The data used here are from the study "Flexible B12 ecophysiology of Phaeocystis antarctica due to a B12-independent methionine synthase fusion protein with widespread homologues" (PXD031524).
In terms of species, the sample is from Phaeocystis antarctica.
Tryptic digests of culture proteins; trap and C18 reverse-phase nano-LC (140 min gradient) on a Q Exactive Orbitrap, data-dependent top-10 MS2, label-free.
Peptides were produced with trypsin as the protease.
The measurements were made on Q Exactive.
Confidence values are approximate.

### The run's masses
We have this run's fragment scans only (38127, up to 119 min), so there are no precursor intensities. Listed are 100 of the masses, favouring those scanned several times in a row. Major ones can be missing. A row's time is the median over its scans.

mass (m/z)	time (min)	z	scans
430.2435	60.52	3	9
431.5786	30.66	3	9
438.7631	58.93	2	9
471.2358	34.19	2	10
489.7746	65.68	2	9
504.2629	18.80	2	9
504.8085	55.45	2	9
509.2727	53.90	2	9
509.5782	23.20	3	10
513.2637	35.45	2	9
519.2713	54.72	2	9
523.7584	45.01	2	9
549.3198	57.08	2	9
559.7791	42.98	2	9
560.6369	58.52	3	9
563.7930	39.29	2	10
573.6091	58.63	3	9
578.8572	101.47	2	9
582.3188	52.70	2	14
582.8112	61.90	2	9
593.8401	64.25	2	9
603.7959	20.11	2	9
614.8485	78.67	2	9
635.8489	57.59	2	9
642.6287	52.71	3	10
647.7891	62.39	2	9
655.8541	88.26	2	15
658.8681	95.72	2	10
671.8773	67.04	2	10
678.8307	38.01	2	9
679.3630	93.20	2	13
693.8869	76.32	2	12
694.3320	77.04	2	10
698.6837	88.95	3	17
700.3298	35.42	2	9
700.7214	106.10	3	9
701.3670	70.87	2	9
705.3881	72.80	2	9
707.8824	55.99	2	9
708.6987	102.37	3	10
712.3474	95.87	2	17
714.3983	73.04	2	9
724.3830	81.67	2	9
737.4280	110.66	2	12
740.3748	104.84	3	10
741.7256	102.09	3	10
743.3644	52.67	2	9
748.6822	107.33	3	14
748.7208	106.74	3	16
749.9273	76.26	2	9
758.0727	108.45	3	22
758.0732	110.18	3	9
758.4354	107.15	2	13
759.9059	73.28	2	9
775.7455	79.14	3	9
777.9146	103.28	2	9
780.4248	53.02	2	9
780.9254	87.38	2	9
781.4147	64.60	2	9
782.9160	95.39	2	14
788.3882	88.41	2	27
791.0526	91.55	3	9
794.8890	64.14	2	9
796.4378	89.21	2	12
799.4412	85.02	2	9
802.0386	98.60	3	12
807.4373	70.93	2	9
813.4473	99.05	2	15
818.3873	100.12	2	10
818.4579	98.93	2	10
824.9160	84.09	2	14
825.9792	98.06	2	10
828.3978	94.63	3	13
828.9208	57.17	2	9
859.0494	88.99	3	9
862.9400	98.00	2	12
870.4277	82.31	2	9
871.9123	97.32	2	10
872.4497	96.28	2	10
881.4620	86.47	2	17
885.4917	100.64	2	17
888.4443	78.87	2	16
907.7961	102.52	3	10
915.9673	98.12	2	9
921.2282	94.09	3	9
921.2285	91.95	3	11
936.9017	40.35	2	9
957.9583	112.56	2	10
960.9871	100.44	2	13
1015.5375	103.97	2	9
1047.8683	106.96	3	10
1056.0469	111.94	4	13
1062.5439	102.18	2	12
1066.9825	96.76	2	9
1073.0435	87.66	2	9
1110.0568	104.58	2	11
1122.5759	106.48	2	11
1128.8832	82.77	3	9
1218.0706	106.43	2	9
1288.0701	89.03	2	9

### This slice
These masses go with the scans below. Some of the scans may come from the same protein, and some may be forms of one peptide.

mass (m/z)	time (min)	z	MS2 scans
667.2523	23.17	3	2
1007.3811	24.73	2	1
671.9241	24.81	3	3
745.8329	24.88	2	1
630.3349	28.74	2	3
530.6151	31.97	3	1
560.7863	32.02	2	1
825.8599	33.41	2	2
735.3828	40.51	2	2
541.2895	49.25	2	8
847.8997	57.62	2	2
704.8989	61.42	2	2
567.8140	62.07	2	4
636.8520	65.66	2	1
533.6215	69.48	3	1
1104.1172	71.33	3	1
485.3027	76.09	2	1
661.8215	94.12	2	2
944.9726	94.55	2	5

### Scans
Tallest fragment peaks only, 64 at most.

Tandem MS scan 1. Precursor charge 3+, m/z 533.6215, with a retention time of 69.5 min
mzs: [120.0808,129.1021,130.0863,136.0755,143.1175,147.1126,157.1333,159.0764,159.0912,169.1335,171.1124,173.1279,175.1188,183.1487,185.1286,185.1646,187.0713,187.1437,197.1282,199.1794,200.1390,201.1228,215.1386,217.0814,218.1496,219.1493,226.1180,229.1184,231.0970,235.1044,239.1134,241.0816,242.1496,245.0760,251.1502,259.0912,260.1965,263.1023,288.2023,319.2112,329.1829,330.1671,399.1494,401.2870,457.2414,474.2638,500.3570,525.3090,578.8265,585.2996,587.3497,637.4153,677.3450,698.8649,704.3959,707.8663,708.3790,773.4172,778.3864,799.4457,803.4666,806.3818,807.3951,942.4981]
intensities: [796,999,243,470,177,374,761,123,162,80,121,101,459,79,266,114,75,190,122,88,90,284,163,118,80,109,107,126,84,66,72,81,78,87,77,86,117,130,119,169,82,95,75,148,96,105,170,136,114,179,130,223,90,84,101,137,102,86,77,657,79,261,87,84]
Interpretation: AIEETGAKPWDLIR
Confidence: 90%
Labelled peaks: 157.1333 -> a2; 159.0912 -> imm W; 175.1188 -> y1; 185.1286 -> b2; 288.2023 -> y2; 401.2870 -> y3; 578.8265 -> y10 2+; 698.8649 -> y12-H2O 2+; 707.8663 -> y12 2+; 799.4457 -> y6

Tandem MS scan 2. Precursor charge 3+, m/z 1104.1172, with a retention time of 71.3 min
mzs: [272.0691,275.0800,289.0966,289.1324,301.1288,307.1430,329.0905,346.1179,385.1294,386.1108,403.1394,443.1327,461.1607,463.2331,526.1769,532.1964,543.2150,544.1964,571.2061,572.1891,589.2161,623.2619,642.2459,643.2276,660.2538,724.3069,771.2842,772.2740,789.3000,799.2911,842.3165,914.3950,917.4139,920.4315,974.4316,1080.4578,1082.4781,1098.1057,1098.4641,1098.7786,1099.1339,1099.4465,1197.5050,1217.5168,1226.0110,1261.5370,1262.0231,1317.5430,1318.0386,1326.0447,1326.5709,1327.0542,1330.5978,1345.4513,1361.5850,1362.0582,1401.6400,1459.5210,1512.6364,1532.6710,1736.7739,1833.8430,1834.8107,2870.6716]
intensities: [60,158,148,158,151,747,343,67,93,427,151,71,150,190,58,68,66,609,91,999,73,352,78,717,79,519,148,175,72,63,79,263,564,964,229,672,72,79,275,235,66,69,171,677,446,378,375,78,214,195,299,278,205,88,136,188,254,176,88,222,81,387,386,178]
Interpretation: QC(+57.02)GGWAEAGGC(+57.02)NDNPGFMALHC(+57.02)PVTC(+57.02)GVC(+57.02)K
Confidence: 99%
Labelled peaks: 272.0691 -> b2-NH3; 275.0800 -> C(+57.02)N internal; 289.0966 -> b2; 289.1324 -> y2-H2O; 301.1288 -> GGW internal; 307.1430 -> y2; 329.0905 -> b3-NH3; 346.1179 -> b3; 385.1294 -> b4-H2O; 386.1108 -> b4-NH3; 403.1394 -> b4; 461.1607 -> C(+57.02)GGW internal; 463.2331 -> y4; 571.2061 -> b5-H2O; 572.1891 -> b5-NH3; 589.2161 -> b5; 623.2619 -> y5; 642.2459 -> b6-H2O; 643.2276 -> b6-NH3; 660.2538 -> b6; 724.3069 -> y6; 771.2842 -> b7-H2O; 772.2740 -> b7-NH3; 789.3000 -> b7; 842.3165 -> b8-H2O; 917.4139 -> y16 2+; 920.4315 -> y8; 974.4316 -> y17 2+; 1080.4578 -> y9; 1098.1057 -> p-H2O 3+; 1197.5050 -> y21 2+; 1217.5168 -> y10; 1226.0110 -> y22 2+; 1261.5370 -> y23 2+; 1317.5430 -> y24-NH3 2+; 1318.0386 -> y24-NH3 2+ iso1; 1326.0447 -> y24 2+; 1330.5978 -> y11; 1345.4513 -> b13-H2O; 1361.5850 -> y25 2+; 1401.6400 -> y12; 1459.5210 -> b14-H2O; 1532.6710 -> y13; 1736.7739 -> y15; 1833.8430 -> y16

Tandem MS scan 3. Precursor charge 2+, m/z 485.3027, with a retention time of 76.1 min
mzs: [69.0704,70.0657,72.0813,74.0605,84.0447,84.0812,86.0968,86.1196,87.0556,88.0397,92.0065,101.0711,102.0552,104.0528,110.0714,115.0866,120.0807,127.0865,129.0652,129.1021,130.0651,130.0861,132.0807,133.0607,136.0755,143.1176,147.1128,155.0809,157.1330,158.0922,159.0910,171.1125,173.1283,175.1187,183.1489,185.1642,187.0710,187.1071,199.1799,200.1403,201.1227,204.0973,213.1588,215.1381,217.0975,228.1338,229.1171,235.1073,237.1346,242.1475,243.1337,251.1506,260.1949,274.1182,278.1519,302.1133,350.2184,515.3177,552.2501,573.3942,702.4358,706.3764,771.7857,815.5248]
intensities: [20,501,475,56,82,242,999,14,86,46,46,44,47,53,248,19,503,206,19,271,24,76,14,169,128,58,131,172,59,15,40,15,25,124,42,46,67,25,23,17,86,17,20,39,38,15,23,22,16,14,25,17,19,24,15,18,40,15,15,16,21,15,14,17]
Interpretation: GPLELSLLK
Confidence: 98%
Labelled peaks: 70.0657 -> imm P; 84.0447 -> imm E-H2O; 84.0812 -> imm K-NH3; 86.0968 -> imm L/I; 102.0552 -> imm E; 127.0865 -> a2; 129.1021 -> y1-H2O; 130.0861 -> y1-NH3; 147.1128 -> y1; 155.0809 -> b2; 260.1949 -> y2; 573.3942 -> y5; 702.4358 -> y6; 815.5248 -> y7

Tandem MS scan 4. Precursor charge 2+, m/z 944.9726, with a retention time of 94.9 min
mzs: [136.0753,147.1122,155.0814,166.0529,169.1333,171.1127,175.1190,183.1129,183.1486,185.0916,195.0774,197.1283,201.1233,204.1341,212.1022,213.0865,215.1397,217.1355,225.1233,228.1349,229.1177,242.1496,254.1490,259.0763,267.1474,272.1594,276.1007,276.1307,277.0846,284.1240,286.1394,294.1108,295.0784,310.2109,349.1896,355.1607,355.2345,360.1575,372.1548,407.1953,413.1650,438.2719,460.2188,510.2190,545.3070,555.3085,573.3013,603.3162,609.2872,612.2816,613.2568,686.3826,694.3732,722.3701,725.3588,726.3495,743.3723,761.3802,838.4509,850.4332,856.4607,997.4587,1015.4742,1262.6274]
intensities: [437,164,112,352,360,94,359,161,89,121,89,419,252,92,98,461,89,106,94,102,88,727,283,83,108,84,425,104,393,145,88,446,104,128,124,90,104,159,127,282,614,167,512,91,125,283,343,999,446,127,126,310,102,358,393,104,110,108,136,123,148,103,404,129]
Interpretation: no peptide assigned

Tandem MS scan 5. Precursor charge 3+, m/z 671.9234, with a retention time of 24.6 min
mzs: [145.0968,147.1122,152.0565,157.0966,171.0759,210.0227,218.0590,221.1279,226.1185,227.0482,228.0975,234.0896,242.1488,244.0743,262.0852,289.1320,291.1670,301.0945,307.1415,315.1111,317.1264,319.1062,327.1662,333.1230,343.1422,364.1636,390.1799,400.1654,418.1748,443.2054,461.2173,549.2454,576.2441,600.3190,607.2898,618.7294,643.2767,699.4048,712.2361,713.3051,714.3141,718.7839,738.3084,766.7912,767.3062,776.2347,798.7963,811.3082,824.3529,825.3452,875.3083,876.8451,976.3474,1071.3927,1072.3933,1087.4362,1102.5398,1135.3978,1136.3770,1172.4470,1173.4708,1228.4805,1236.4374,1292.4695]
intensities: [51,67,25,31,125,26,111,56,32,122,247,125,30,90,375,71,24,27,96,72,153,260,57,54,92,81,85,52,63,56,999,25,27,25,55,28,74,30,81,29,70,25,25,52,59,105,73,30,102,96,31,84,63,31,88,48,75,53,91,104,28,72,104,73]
Interpretation: TC(+57.02)GVC(+57.02)TVTC(+57.02)M(+15.99)DHDPGC(+57.02)K
Confidence: 99%
Labelled peaks: 147.1122 -> y1; 157.0966 -> GV internal; 218.0590 -> C(+57.02)G internal; 234.0896 -> a2; 244.0743 -> b2-H2O; 262.0852 -> b2; 289.1320 -> y2-H2O; 301.0945 -> b3-H2O; 307.1415 -> y2; 315.1111 -> PGC(+57.02) internal; 317.1264 -> C(+57.02)GV internal; 319.1062 -> b3; 364.1636 -> y3; 390.1799 -> a4; 400.1654 -> b4-H2O; 418.1748 -> b4; 443.2054 -> y4-H2O; 461.2173 -> y4; 576.2441 -> y5; 618.7294 -> y10 2+; 713.3051 -> y6; 718.7839 -> y12 2+; 798.7963 -> y13 2+; 811.3082 -> y7-NH3; 876.8451 -> y15 2+; 1071.3927 -> y9-CH4SO; 1135.3978 -> y9; 1172.4470 -> y10-CH4SO; 1236.4374 -> y10

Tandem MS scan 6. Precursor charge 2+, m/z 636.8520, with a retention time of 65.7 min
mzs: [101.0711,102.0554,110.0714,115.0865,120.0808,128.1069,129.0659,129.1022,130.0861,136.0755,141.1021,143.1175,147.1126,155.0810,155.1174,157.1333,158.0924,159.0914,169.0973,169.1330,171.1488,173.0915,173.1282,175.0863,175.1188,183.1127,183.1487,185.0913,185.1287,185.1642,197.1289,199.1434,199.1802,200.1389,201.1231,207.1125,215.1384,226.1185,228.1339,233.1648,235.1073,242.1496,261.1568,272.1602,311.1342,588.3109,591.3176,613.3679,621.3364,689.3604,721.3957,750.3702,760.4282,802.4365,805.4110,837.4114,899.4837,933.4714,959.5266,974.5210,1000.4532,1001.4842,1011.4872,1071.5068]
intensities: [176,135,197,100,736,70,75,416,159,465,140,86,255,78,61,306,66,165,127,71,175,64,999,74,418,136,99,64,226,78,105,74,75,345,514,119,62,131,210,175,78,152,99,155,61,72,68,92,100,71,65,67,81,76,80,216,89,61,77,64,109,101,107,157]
Interpretation: NIATAITPSAWK
Confidence: 90%
Labelled peaks: 129.1022 -> y1-H2O; 130.0861 -> y1-NH3; 147.1126 -> y1; 159.0914 -> imm W; 200.1389 -> a2; 228.1339 -> b2; 588.3109 -> y5; 689.3604 -> y6; 802.4365 -> y7; 974.5210 -> y9
Another precursor seems to contribute: SIAYSEFLADR [z=2] - 175.1188 -> y1; 201.1231 -> b2; 272.1602 -> b3; 621.3364 -> y5; 750.3702 -> y6; 837.4114 -> y7; 1071.5068 -> y9

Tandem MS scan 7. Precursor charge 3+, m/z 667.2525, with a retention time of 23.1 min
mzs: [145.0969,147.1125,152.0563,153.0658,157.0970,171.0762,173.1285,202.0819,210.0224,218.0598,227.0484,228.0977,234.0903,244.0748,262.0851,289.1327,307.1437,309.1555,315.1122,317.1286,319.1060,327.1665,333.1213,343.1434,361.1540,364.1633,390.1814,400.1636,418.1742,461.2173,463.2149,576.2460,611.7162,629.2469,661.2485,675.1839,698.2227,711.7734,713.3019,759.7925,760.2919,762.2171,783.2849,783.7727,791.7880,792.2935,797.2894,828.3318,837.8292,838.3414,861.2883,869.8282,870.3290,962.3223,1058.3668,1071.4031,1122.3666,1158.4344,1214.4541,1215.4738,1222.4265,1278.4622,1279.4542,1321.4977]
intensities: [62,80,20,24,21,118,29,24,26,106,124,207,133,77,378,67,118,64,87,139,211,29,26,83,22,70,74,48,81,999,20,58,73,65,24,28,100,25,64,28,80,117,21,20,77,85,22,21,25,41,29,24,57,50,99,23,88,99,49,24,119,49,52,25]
Interpretation: TC(+57.02)GVC(+57.02)TVSC(+57.02)M(+15.99)DHDPGC(+57.02)K
Confidence: 99%
Labelled peaks: 147.1125 -> y1; 157.0970 -> GV internal; 218.0598 -> C(+57.02)G internal; 234.0903 -> a2; 244.0748 -> b2-H2O; 262.0851 -> b2; 289.1327 -> y2-H2O; 307.1437 -> y2; 315.1122 -> PGC(+57.02) internal; 317.1286 -> C(+57.02)GV internal; 319.1060 -> b3; 343.1434 -> VC(+57.02)T-H2O internal; 361.1540 -> VC(+57.02)T internal; 364.1633 -> y3; 390.1814 -> a4; 400.1636 -> b4-H2O; 418.1742 -> b4; 461.2173 -> y4; 576.2460 -> y5; 611.7162 -> y10 2+; 629.2469 -> y11-CH4SO 2+; 661.2485 -> y11 2+; 711.7734 -> y12 2+; 713.3019 -> y6; 759.7925 -> y13-CH4SO 2+; 791.7880 -> y13 2+; 792.2935 -> y13 2+ iso1; 828.3318 -> y7; 837.8292 -> y15-CH4SO 2+; 869.8282 -> y15 2+; 1071.4031 -> y9-CH4SO; 1158.4344 -> y10-CH4SO; 1222.4265 -> y10; 1321.4977 -> y11

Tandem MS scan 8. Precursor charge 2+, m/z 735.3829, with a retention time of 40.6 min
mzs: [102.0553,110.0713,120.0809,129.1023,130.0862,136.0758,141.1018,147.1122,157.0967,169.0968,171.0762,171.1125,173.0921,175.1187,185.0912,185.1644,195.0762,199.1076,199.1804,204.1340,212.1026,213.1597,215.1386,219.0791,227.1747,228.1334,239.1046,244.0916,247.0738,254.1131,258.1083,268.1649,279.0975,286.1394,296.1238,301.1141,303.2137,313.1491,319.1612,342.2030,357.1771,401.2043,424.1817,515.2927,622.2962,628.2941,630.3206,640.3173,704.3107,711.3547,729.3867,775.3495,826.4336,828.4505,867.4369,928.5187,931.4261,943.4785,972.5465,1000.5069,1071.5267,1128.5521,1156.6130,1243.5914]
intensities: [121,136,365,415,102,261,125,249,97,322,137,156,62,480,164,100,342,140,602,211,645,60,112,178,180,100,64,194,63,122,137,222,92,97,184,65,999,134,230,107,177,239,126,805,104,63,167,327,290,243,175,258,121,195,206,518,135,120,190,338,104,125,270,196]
Interpretation: LLDGAGDVVDPDKR
Confidence: 99%
Labelled peaks: 175.1187 -> y1; 199.1804 -> a2; 227.1747 -> b2; 244.0916 -> DGA internal; 286.1394 -> LDG internal; 301.1141 -> DGAG internal; 303.2137 -> y2; 342.2030 -> b3; 357.1771 -> LDGA internal; 515.2927 -> y4; 622.2962 -> y12 2+; 630.3206 -> y5; 729.3867 -> y6; 828.4505 -> y7; 943.4785 -> y8; 1000.5069 -> y9; 1071.5267 -> y10; 1128.5521 -> y11; 1243.5914 -> y12

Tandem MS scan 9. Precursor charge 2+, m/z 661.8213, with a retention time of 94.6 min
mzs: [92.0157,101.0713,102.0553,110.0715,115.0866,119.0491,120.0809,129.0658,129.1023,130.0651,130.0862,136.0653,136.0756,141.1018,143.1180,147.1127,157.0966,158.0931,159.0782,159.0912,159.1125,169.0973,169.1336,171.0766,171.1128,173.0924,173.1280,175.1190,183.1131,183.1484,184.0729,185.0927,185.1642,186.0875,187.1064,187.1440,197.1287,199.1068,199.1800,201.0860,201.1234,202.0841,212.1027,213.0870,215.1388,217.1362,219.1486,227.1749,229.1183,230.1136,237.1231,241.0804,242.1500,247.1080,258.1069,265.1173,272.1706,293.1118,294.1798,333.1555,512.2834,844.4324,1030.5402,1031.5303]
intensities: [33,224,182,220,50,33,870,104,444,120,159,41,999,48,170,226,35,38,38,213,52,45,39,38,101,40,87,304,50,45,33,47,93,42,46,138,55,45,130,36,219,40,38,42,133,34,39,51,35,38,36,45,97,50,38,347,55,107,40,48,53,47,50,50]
Interpretation: YESVFNAFAFK
Confidence: 95%
Labelled peaks: 102.0553 -> imm E; 120.0809 -> imm F; 129.1023 -> y1-H2O; 130.0862 -> y1-NH3; 136.0756 -> imm Y; 147.1127 -> y1; 265.1173 -> a2; 293.1118 -> b2; 294.1798 -> y2; 333.1555 -> FNA internal; 512.2834 -> y4; 844.4324 -> y7; 1030.5402 -> y9

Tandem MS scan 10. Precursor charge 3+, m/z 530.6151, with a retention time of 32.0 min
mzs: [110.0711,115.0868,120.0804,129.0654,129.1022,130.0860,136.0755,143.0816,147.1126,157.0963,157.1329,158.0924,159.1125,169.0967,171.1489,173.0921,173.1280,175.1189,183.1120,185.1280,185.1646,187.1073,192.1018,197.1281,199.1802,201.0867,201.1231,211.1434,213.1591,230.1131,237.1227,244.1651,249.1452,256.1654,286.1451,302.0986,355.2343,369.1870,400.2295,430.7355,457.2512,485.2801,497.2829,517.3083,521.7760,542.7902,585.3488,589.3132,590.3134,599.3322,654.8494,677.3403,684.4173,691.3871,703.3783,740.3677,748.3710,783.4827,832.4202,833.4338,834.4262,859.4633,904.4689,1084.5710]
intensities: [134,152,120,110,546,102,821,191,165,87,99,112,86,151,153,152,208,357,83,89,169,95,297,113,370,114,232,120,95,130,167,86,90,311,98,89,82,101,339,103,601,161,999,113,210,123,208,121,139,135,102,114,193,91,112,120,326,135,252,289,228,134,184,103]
Interpretation: YTQLDGEVVKPGGAR
Confidence: 99%
Labelled peaks: 136.0755 -> imm Y; 158.0924 -> y1-NH3; 175.1189 -> y1; 237.1227 -> a2; 302.0986 -> DGE internal; 457.2512 -> y5; 485.2801 -> y10 2+; 542.7902 -> y11 2+; 585.3488 -> y6; 599.3322 -> y12 2+; 654.8494 -> y13-NH3 2+; 684.4173 -> y7; 783.4827 -> y8; 1084.5710 -> y11
Another precursor seems to contribute: AALVYGQM(+15.99)NEPPGAR [z=3] - 143.0816 -> b2; 256.1654 -> b3; 355.2343 -> b4; 400.2295 -> y4; 497.2829 -> y5; 703.3783 -> b7; 740.3677 -> y7

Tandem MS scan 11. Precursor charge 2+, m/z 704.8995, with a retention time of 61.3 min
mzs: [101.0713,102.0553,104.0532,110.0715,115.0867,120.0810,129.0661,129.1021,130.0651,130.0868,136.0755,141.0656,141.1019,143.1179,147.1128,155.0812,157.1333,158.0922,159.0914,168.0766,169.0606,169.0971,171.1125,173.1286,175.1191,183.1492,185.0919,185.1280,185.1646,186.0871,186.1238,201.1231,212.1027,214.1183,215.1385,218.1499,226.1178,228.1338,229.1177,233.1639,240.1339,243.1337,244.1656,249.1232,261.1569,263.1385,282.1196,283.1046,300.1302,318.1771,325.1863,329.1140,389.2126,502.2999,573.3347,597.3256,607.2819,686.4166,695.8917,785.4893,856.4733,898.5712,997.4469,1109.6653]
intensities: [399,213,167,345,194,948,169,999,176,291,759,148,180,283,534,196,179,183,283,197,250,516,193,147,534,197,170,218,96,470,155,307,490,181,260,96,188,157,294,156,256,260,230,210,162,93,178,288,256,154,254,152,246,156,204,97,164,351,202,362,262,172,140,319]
Interpretation: QGNPNIVIALAGNK
Confidence: 99%
Labelled peaks: 101.0713 -> a1; 129.1021 -> y1-H2O; 130.0868 -> y1-NH3; 147.1128 -> y1; 158.0922 -> a2; 168.0766 -> b2-H2O; 169.0606 -> b2-NH3; 186.0871 -> b2; 261.1569 -> y2; 282.1196 -> b3-H2O; 283.1046 -> b3-NH3; 300.1302 -> b3; 318.1771 -> y3; 325.1863 -> PNI internal; 389.2126 -> y4; 502.2999 -> y5; 573.3347 -> y6; 607.2819 -> b6-NH3; 686.4166 -> y7; 695.8917 -> p-H2O 2+; 785.4893 -> y8; 898.5712 -> y9; 1109.6653 -> y11

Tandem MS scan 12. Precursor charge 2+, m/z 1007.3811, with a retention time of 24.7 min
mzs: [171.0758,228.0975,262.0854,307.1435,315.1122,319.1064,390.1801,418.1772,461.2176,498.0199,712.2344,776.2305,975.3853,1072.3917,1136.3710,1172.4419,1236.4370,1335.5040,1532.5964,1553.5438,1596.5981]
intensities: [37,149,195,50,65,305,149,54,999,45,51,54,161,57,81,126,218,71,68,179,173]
Same neutral mass as scan 5, in a different charge state and at about the same time. Recurring here: scan 5's b2, b3, b4, y2, y4 and y10.
Interpretation: TC(+57.02)GVC(+57.02)TVTC(+57.02)M(+15.99)DHDPGC(+57.02)K
Confidence: 99%
Labelled peaks: 262.0854 -> b2; 307.1435 -> y2; 315.1122 -> PGC(+57.02) internal; 319.1064 -> b3; 390.1801 -> a4; 418.1772 -> b4; 461.2176 -> y4; 975.3853 -> y8; 1172.4419 -> y10-CH4SO; 1236.4370 -> y10; 1335.5040 -> y11; 1532.5964 -> y13-CH4SO; 1553.5438 -> b13; 1596.5981 -> y13

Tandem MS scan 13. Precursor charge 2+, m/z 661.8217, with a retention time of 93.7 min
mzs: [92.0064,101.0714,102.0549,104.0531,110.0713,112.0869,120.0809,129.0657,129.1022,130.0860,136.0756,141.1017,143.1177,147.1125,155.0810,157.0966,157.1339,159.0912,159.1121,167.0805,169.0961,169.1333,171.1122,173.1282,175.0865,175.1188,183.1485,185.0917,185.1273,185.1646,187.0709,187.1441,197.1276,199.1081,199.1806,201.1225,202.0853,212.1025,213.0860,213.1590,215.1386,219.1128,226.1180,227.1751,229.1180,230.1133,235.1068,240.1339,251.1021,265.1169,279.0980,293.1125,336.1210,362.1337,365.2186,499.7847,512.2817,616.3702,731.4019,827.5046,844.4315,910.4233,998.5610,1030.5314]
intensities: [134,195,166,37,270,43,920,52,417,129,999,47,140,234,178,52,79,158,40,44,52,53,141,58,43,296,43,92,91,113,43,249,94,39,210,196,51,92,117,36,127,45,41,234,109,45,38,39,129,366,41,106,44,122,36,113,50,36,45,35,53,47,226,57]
The same precursor as scan 9. The peaks in common include that scan's b2, y1, y4, y7 and y9.
Interpretation: YESVFNAFAFK
Confidence: 98%
Labelled peaks: 102.0549 -> imm E; 120.0809 -> imm F; 129.1022 -> y1-H2O; 130.0860 -> y1-NH3; 136.0756 -> imm Y; 147.1125 -> y1; 265.1169 -> a2; 293.1125 -> b2; 362.1337 -> b3-H2O; 365.2186 -> y3; 512.2817 -> y4; 844.4315 -> y7; 1030.5314 -> y9

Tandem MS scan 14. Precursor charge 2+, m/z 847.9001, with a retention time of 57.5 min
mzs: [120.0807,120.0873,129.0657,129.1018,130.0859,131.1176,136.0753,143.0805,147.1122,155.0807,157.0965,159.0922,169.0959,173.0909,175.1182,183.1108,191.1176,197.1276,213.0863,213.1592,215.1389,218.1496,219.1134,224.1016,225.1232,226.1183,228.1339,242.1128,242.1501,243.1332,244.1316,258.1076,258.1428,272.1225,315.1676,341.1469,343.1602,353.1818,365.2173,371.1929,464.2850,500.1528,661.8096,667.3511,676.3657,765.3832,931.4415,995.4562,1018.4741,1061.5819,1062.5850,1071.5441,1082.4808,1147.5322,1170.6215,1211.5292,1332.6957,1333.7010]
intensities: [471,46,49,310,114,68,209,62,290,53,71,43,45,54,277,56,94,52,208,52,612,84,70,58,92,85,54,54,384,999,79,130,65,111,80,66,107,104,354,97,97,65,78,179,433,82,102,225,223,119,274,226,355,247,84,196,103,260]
Interpretation: LELQESGDM(+15.99)PDVFAK
Confidence: 98%
Labelled peaks: 120.0807 -> imm F; 129.1018 -> y1-H2O; 130.0859 -> y1-NH3; 147.1122 -> y1; 191.1176 -> FA-CO internal; 213.0863 -> PD internal; 215.1389 -> a2; 218.1496 -> y2; 219.1134 -> FA internal; 225.1232 -> b2-H2O; 242.1501 -> LQ internal; 243.1332 -> b2; 258.1076 -> QE internal; 353.1818 -> ELQ-H2O internal; 365.2173 -> y3; 371.1929 -> ELQ internal; 464.2850 -> y4; 676.3657 -> y6; 995.4562 -> y9; 1082.4808 -> y10; 1147.5322 -> y11-CH4SO; 1211.5292 -> y11

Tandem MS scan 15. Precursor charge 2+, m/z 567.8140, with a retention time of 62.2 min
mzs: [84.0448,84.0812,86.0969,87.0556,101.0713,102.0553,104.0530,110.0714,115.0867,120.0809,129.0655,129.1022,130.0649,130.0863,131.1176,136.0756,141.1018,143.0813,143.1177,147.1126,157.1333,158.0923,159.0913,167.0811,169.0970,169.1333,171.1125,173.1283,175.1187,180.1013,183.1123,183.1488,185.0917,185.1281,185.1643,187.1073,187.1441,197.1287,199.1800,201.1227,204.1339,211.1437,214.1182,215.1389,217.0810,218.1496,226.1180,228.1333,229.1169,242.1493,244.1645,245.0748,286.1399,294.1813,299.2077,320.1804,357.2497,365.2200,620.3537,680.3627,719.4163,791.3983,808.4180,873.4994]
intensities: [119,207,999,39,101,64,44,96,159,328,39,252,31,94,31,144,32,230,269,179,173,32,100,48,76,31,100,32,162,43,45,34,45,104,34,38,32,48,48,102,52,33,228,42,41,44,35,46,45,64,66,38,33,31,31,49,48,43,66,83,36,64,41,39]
Interpretation: AAALQLSDFAK
Confidence: 99%
Labelled peaks: 84.0448 -> imm Q-NH3; 84.0812 -> imm K-NH3; 86.0969 -> imm L/I; 101.0713 -> imm Q; 115.0867 -> a2; 120.0809 -> imm F; 129.1022 -> y1-H2O; 130.0863 -> y1-NH3; 143.0813 -> b2; 147.1126 -> y1; 157.1333 -> AL-CO internal; 185.1281 -> AL internal; 201.1227 -> y2-NH3; 214.1182 -> b3; 218.1496 -> y2; 242.1493 -> LQ internal; 365.2200 -> y3; 680.3627 -> y6; 791.3983 -> y7-NH3; 808.4180 -> y7

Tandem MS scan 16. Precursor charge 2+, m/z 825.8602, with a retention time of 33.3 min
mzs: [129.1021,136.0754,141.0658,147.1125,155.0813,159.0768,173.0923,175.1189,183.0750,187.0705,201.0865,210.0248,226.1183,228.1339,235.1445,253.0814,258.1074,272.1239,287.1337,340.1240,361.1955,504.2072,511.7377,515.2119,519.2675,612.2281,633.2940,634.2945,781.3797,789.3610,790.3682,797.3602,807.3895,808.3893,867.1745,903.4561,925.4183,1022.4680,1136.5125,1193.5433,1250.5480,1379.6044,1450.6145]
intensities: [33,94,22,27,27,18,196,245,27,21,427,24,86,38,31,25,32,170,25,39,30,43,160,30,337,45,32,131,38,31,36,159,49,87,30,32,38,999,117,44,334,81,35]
Interpretation: AEAEGGNPQYDGTWR
Confidence: 99%
Labelled peaks: 136.0754 -> imm Y; 141.0658 -> GT-H2O internal; 159.0768 -> GT internal; 173.0923 -> a2; 175.1189 -> y1; 183.0750 -> b2-H2O; 187.0705 -> EG internal; 201.0865 -> b2; 226.1183 -> PQ internal; 258.1074 -> AEG internal; 272.1239 -> b3; 361.1955 -> y2; 504.2072 -> PQYD internal; 511.7377 -> y8 2+; 515.2119 -> b6; 519.2675 -> y4; 612.2281 -> b7-NH3; 634.2945 -> y5; 797.3602 -> y6; 925.4183 -> y7; 1022.4680 -> y8; 1136.5125 -> y9; 1193.5433 -> y10; 1250.5480 -> y11; 1379.6044 -> y12; 1450.6145 -> y13

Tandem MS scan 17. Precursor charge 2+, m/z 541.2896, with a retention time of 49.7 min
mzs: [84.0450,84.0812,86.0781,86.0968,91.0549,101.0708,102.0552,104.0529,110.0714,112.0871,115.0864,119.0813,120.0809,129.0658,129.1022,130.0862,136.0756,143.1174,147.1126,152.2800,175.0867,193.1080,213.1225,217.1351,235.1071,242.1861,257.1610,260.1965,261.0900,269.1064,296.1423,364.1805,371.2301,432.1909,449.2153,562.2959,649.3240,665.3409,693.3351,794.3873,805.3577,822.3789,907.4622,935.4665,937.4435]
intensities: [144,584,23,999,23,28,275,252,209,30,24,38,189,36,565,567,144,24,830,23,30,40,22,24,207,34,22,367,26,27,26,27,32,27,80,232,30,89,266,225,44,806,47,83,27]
Interpretation: not identified

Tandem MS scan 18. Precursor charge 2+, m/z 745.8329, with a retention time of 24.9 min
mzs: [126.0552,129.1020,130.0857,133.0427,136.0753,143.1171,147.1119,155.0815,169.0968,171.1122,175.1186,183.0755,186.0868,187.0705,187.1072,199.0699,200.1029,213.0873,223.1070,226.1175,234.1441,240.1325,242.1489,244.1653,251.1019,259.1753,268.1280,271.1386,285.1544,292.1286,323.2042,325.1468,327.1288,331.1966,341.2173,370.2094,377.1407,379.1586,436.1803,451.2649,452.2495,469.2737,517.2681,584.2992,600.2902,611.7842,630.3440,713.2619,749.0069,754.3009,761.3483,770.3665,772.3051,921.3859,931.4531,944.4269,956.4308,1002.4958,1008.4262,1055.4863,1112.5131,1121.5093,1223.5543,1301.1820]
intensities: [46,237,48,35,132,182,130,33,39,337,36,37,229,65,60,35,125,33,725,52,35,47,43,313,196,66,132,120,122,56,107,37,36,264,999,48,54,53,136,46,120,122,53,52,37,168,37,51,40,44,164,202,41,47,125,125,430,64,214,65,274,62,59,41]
Interpretation: SYQGVGEGEDQPPK
Confidence: 90%
Labelled peaks: 129.1020 -> y1-H2O; 130.0857 -> y1-NH3; 136.0753 -> imm Y; 147.1119 -> y1; 186.0868 -> QG internal; 187.0705 -> GE internal; 223.1070 -> a2; 226.1175 -> QP internal; 244.1653 -> y2; 251.1019 -> b2; 285.1544 -> QGV internal; 292.1286 -> YQ internal; 323.2042 -> y3-H2O; 341.2173 -> y3; 379.1586 -> b3; 436.1803 -> b4; 451.2649 -> y4-H2O; 452.2495 -> y4-NH3; 469.2737 -> y4; 584.2992 -> y5; 611.7842 -> y12-H2O 2+; 770.3665 -> y7; 956.4308 -> y9; 1055.4863 -> y10; 1112.5131 -> y11; 1223.5543 -> y12-NH3

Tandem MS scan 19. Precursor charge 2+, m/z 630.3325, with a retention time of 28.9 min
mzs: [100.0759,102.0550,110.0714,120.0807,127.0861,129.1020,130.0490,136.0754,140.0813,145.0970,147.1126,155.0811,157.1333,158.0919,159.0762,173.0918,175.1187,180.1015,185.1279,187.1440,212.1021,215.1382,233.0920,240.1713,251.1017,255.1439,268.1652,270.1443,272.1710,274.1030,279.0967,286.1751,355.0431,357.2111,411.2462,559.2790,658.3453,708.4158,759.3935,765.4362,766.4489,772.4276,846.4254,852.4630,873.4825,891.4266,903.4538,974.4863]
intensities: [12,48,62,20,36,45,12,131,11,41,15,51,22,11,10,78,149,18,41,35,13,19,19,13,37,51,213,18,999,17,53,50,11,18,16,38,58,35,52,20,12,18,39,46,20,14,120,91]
Interpretation: ATLAGSTVTADPR
Confidence: 99%
Labelled peaks: 145.0970 -> a2; 155.0811 -> b2-H2O; 157.1333 -> LA-CO internal; 158.0919 -> y1-NH3; 173.0918 -> b2; 175.1187 -> y1; 185.1279 -> LA internal; 187.1440 -> TL-CO internal; 215.1382 -> TL internal; 255.1439 -> y2-NH3; 268.1652 -> b3-H2O; 272.1710 -> y2; 286.1751 -> b3; 357.2111 -> b4; 559.2790 -> y5; 658.3453 -> y6; 759.3935 -> y7; 846.4254 -> y8; 903.4538 -> y9; 974.4863 -> y10

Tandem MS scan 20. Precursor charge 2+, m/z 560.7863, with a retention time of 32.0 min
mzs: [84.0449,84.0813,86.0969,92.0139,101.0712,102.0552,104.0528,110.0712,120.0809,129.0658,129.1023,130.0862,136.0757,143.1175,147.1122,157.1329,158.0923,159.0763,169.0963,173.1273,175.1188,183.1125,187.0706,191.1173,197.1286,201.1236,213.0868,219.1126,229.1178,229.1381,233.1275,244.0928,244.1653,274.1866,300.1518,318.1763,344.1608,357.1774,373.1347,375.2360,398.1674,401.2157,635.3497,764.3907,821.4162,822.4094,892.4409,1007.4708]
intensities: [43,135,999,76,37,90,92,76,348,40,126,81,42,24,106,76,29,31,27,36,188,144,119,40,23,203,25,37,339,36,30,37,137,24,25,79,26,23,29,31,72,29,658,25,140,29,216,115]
Interpretation: LDAGEPYTVR
Confidence: 99%
Labelled peaks: 84.0449 -> imm E-H2O; 86.0969 -> imm L/I; 101.0712 -> AG-CO internal; 102.0552 -> imm E; 129.0658 -> AG internal; 136.0757 -> imm Y; 158.0923 -> y1-NH3; 159.0763 -> DA-CO internal; 175.1188 -> y1; 187.0706 -> DA internal; 201.1236 -> a2; 229.1178 -> b2; 244.0928 -> DAG internal; 274.1866 -> y2; 300.1518 -> b3; 318.1763 -> y5 2+; 357.1774 -> b4; 373.1347 -> DAGE internal; 375.2360 -> y3; 635.3497 -> y5; 764.3907 -> y6; 821.4162 -> y7; 892.4409 -> y8; 1007.4708 -> y9

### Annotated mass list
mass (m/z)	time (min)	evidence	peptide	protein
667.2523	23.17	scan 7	TC(+57.02)GVC(+57.02)TVSC(+57.02)M(+15.99)DHDPGC(+57.02)K	ShKT domain-containing protein (A0A7S0HEW9)
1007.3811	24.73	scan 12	TC(+57.02)GVC(+57.02)TVTC(+57.02)M(+15.99)DHDPGC(+57.02)K	a variant or close relative of ShKT domain-containing protein (A0A7S0HEW9)
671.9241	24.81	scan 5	TC(+57.02)GVC(+57.02)TVTC(+57.02)M(+15.99)DHDPGC(+57.02)K	a variant or close relative of ShKT domain-containing protein (A0A7S0HEW9)
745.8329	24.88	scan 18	SYQGVGEGEDQPPK	AB hydrolase-1 domain-containing protein (A0A7S0HTZ8)
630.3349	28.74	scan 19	ATLAGSTVTADPR	Pru domain-containing protein (A0A7S0NBG7)
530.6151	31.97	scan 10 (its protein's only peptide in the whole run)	YTQLDGEVVKPGGAR	1-alkyl-2-acetylglycerophosphocholine esterase (A0A7S0E632) (rests on one peptide)
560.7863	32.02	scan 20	LDAGEPYTVR	glutamate--tRNA ligase (A0A7S0EZM0)
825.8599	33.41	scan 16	AEAEGGNPQYDGTWR	glutamate--tRNA ligase (A0A7S0EZM0)
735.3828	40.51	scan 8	LLDGAGDVVDPDKR	Uncharacterized protein (A0A7S0E8Z7)
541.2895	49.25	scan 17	not assigned	-
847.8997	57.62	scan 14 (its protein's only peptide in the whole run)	LELQESGDM(+15.99)PDVFAK	FACT complex subunit SSRP1 (A0A7S0E5U4) (rests on one peptide)
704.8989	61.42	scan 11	QGNPNIVIALAGNK	Uncharacterized protein (A0A7S0EQE2)
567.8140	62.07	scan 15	AAALQLSDFAK	Phosphatase PP2A regulatory subunit A/Splicing factor 3B subunit 1-like HEAT repeat domain-containing protein (A0A7S0I228)
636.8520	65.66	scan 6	NIATAITPSAWK	AB hydrolase-1 domain-containing protein (A0A7S0HTZ8)
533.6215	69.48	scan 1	AIEETGAKPWDLIR	AB hydrolase-1 domain-containing protein (A0A7S0HTZ8)
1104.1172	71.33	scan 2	QC(+57.02)GGWAEAGGC(+57.02)NDNPGFMALHC(+57.02)PVTC(+57.02)GVC(+57.02)K	ShKT domain-containing protein (A0A7S0HEW9)
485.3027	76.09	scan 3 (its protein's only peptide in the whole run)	GPLELSLLK	Thioredoxin domain-containing protein (A0A7S0EEA5) (rests on one peptide)
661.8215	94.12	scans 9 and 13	YESVFNAFAFK	Xylose isomerase (A0A7S0HR57)
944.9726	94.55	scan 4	not assigned	-

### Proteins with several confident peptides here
- Scans 1, 6 and 18: 3 peptides of AB hydrolase-1 domain-containing protein (PANT1444_LOCUS14426, A0A7S0HTZ8). These scans cover residues 97-108, 110-123 and 229-242 of its 430 residues.
- Scans 2, 5, 7 and 12: 3 peptides of ShKT domain-containing protein (PANT1444_LOCUS7743, A0A7S0HEW9) or of its close relatives.
- Scans 16 and 20: 2 peptides of glutamate--tRNA ligase (PANT1444_LOCUS14954, A0A7S0EZM0). These scans cover residues 137-151 and 162-171 of its 541 residues.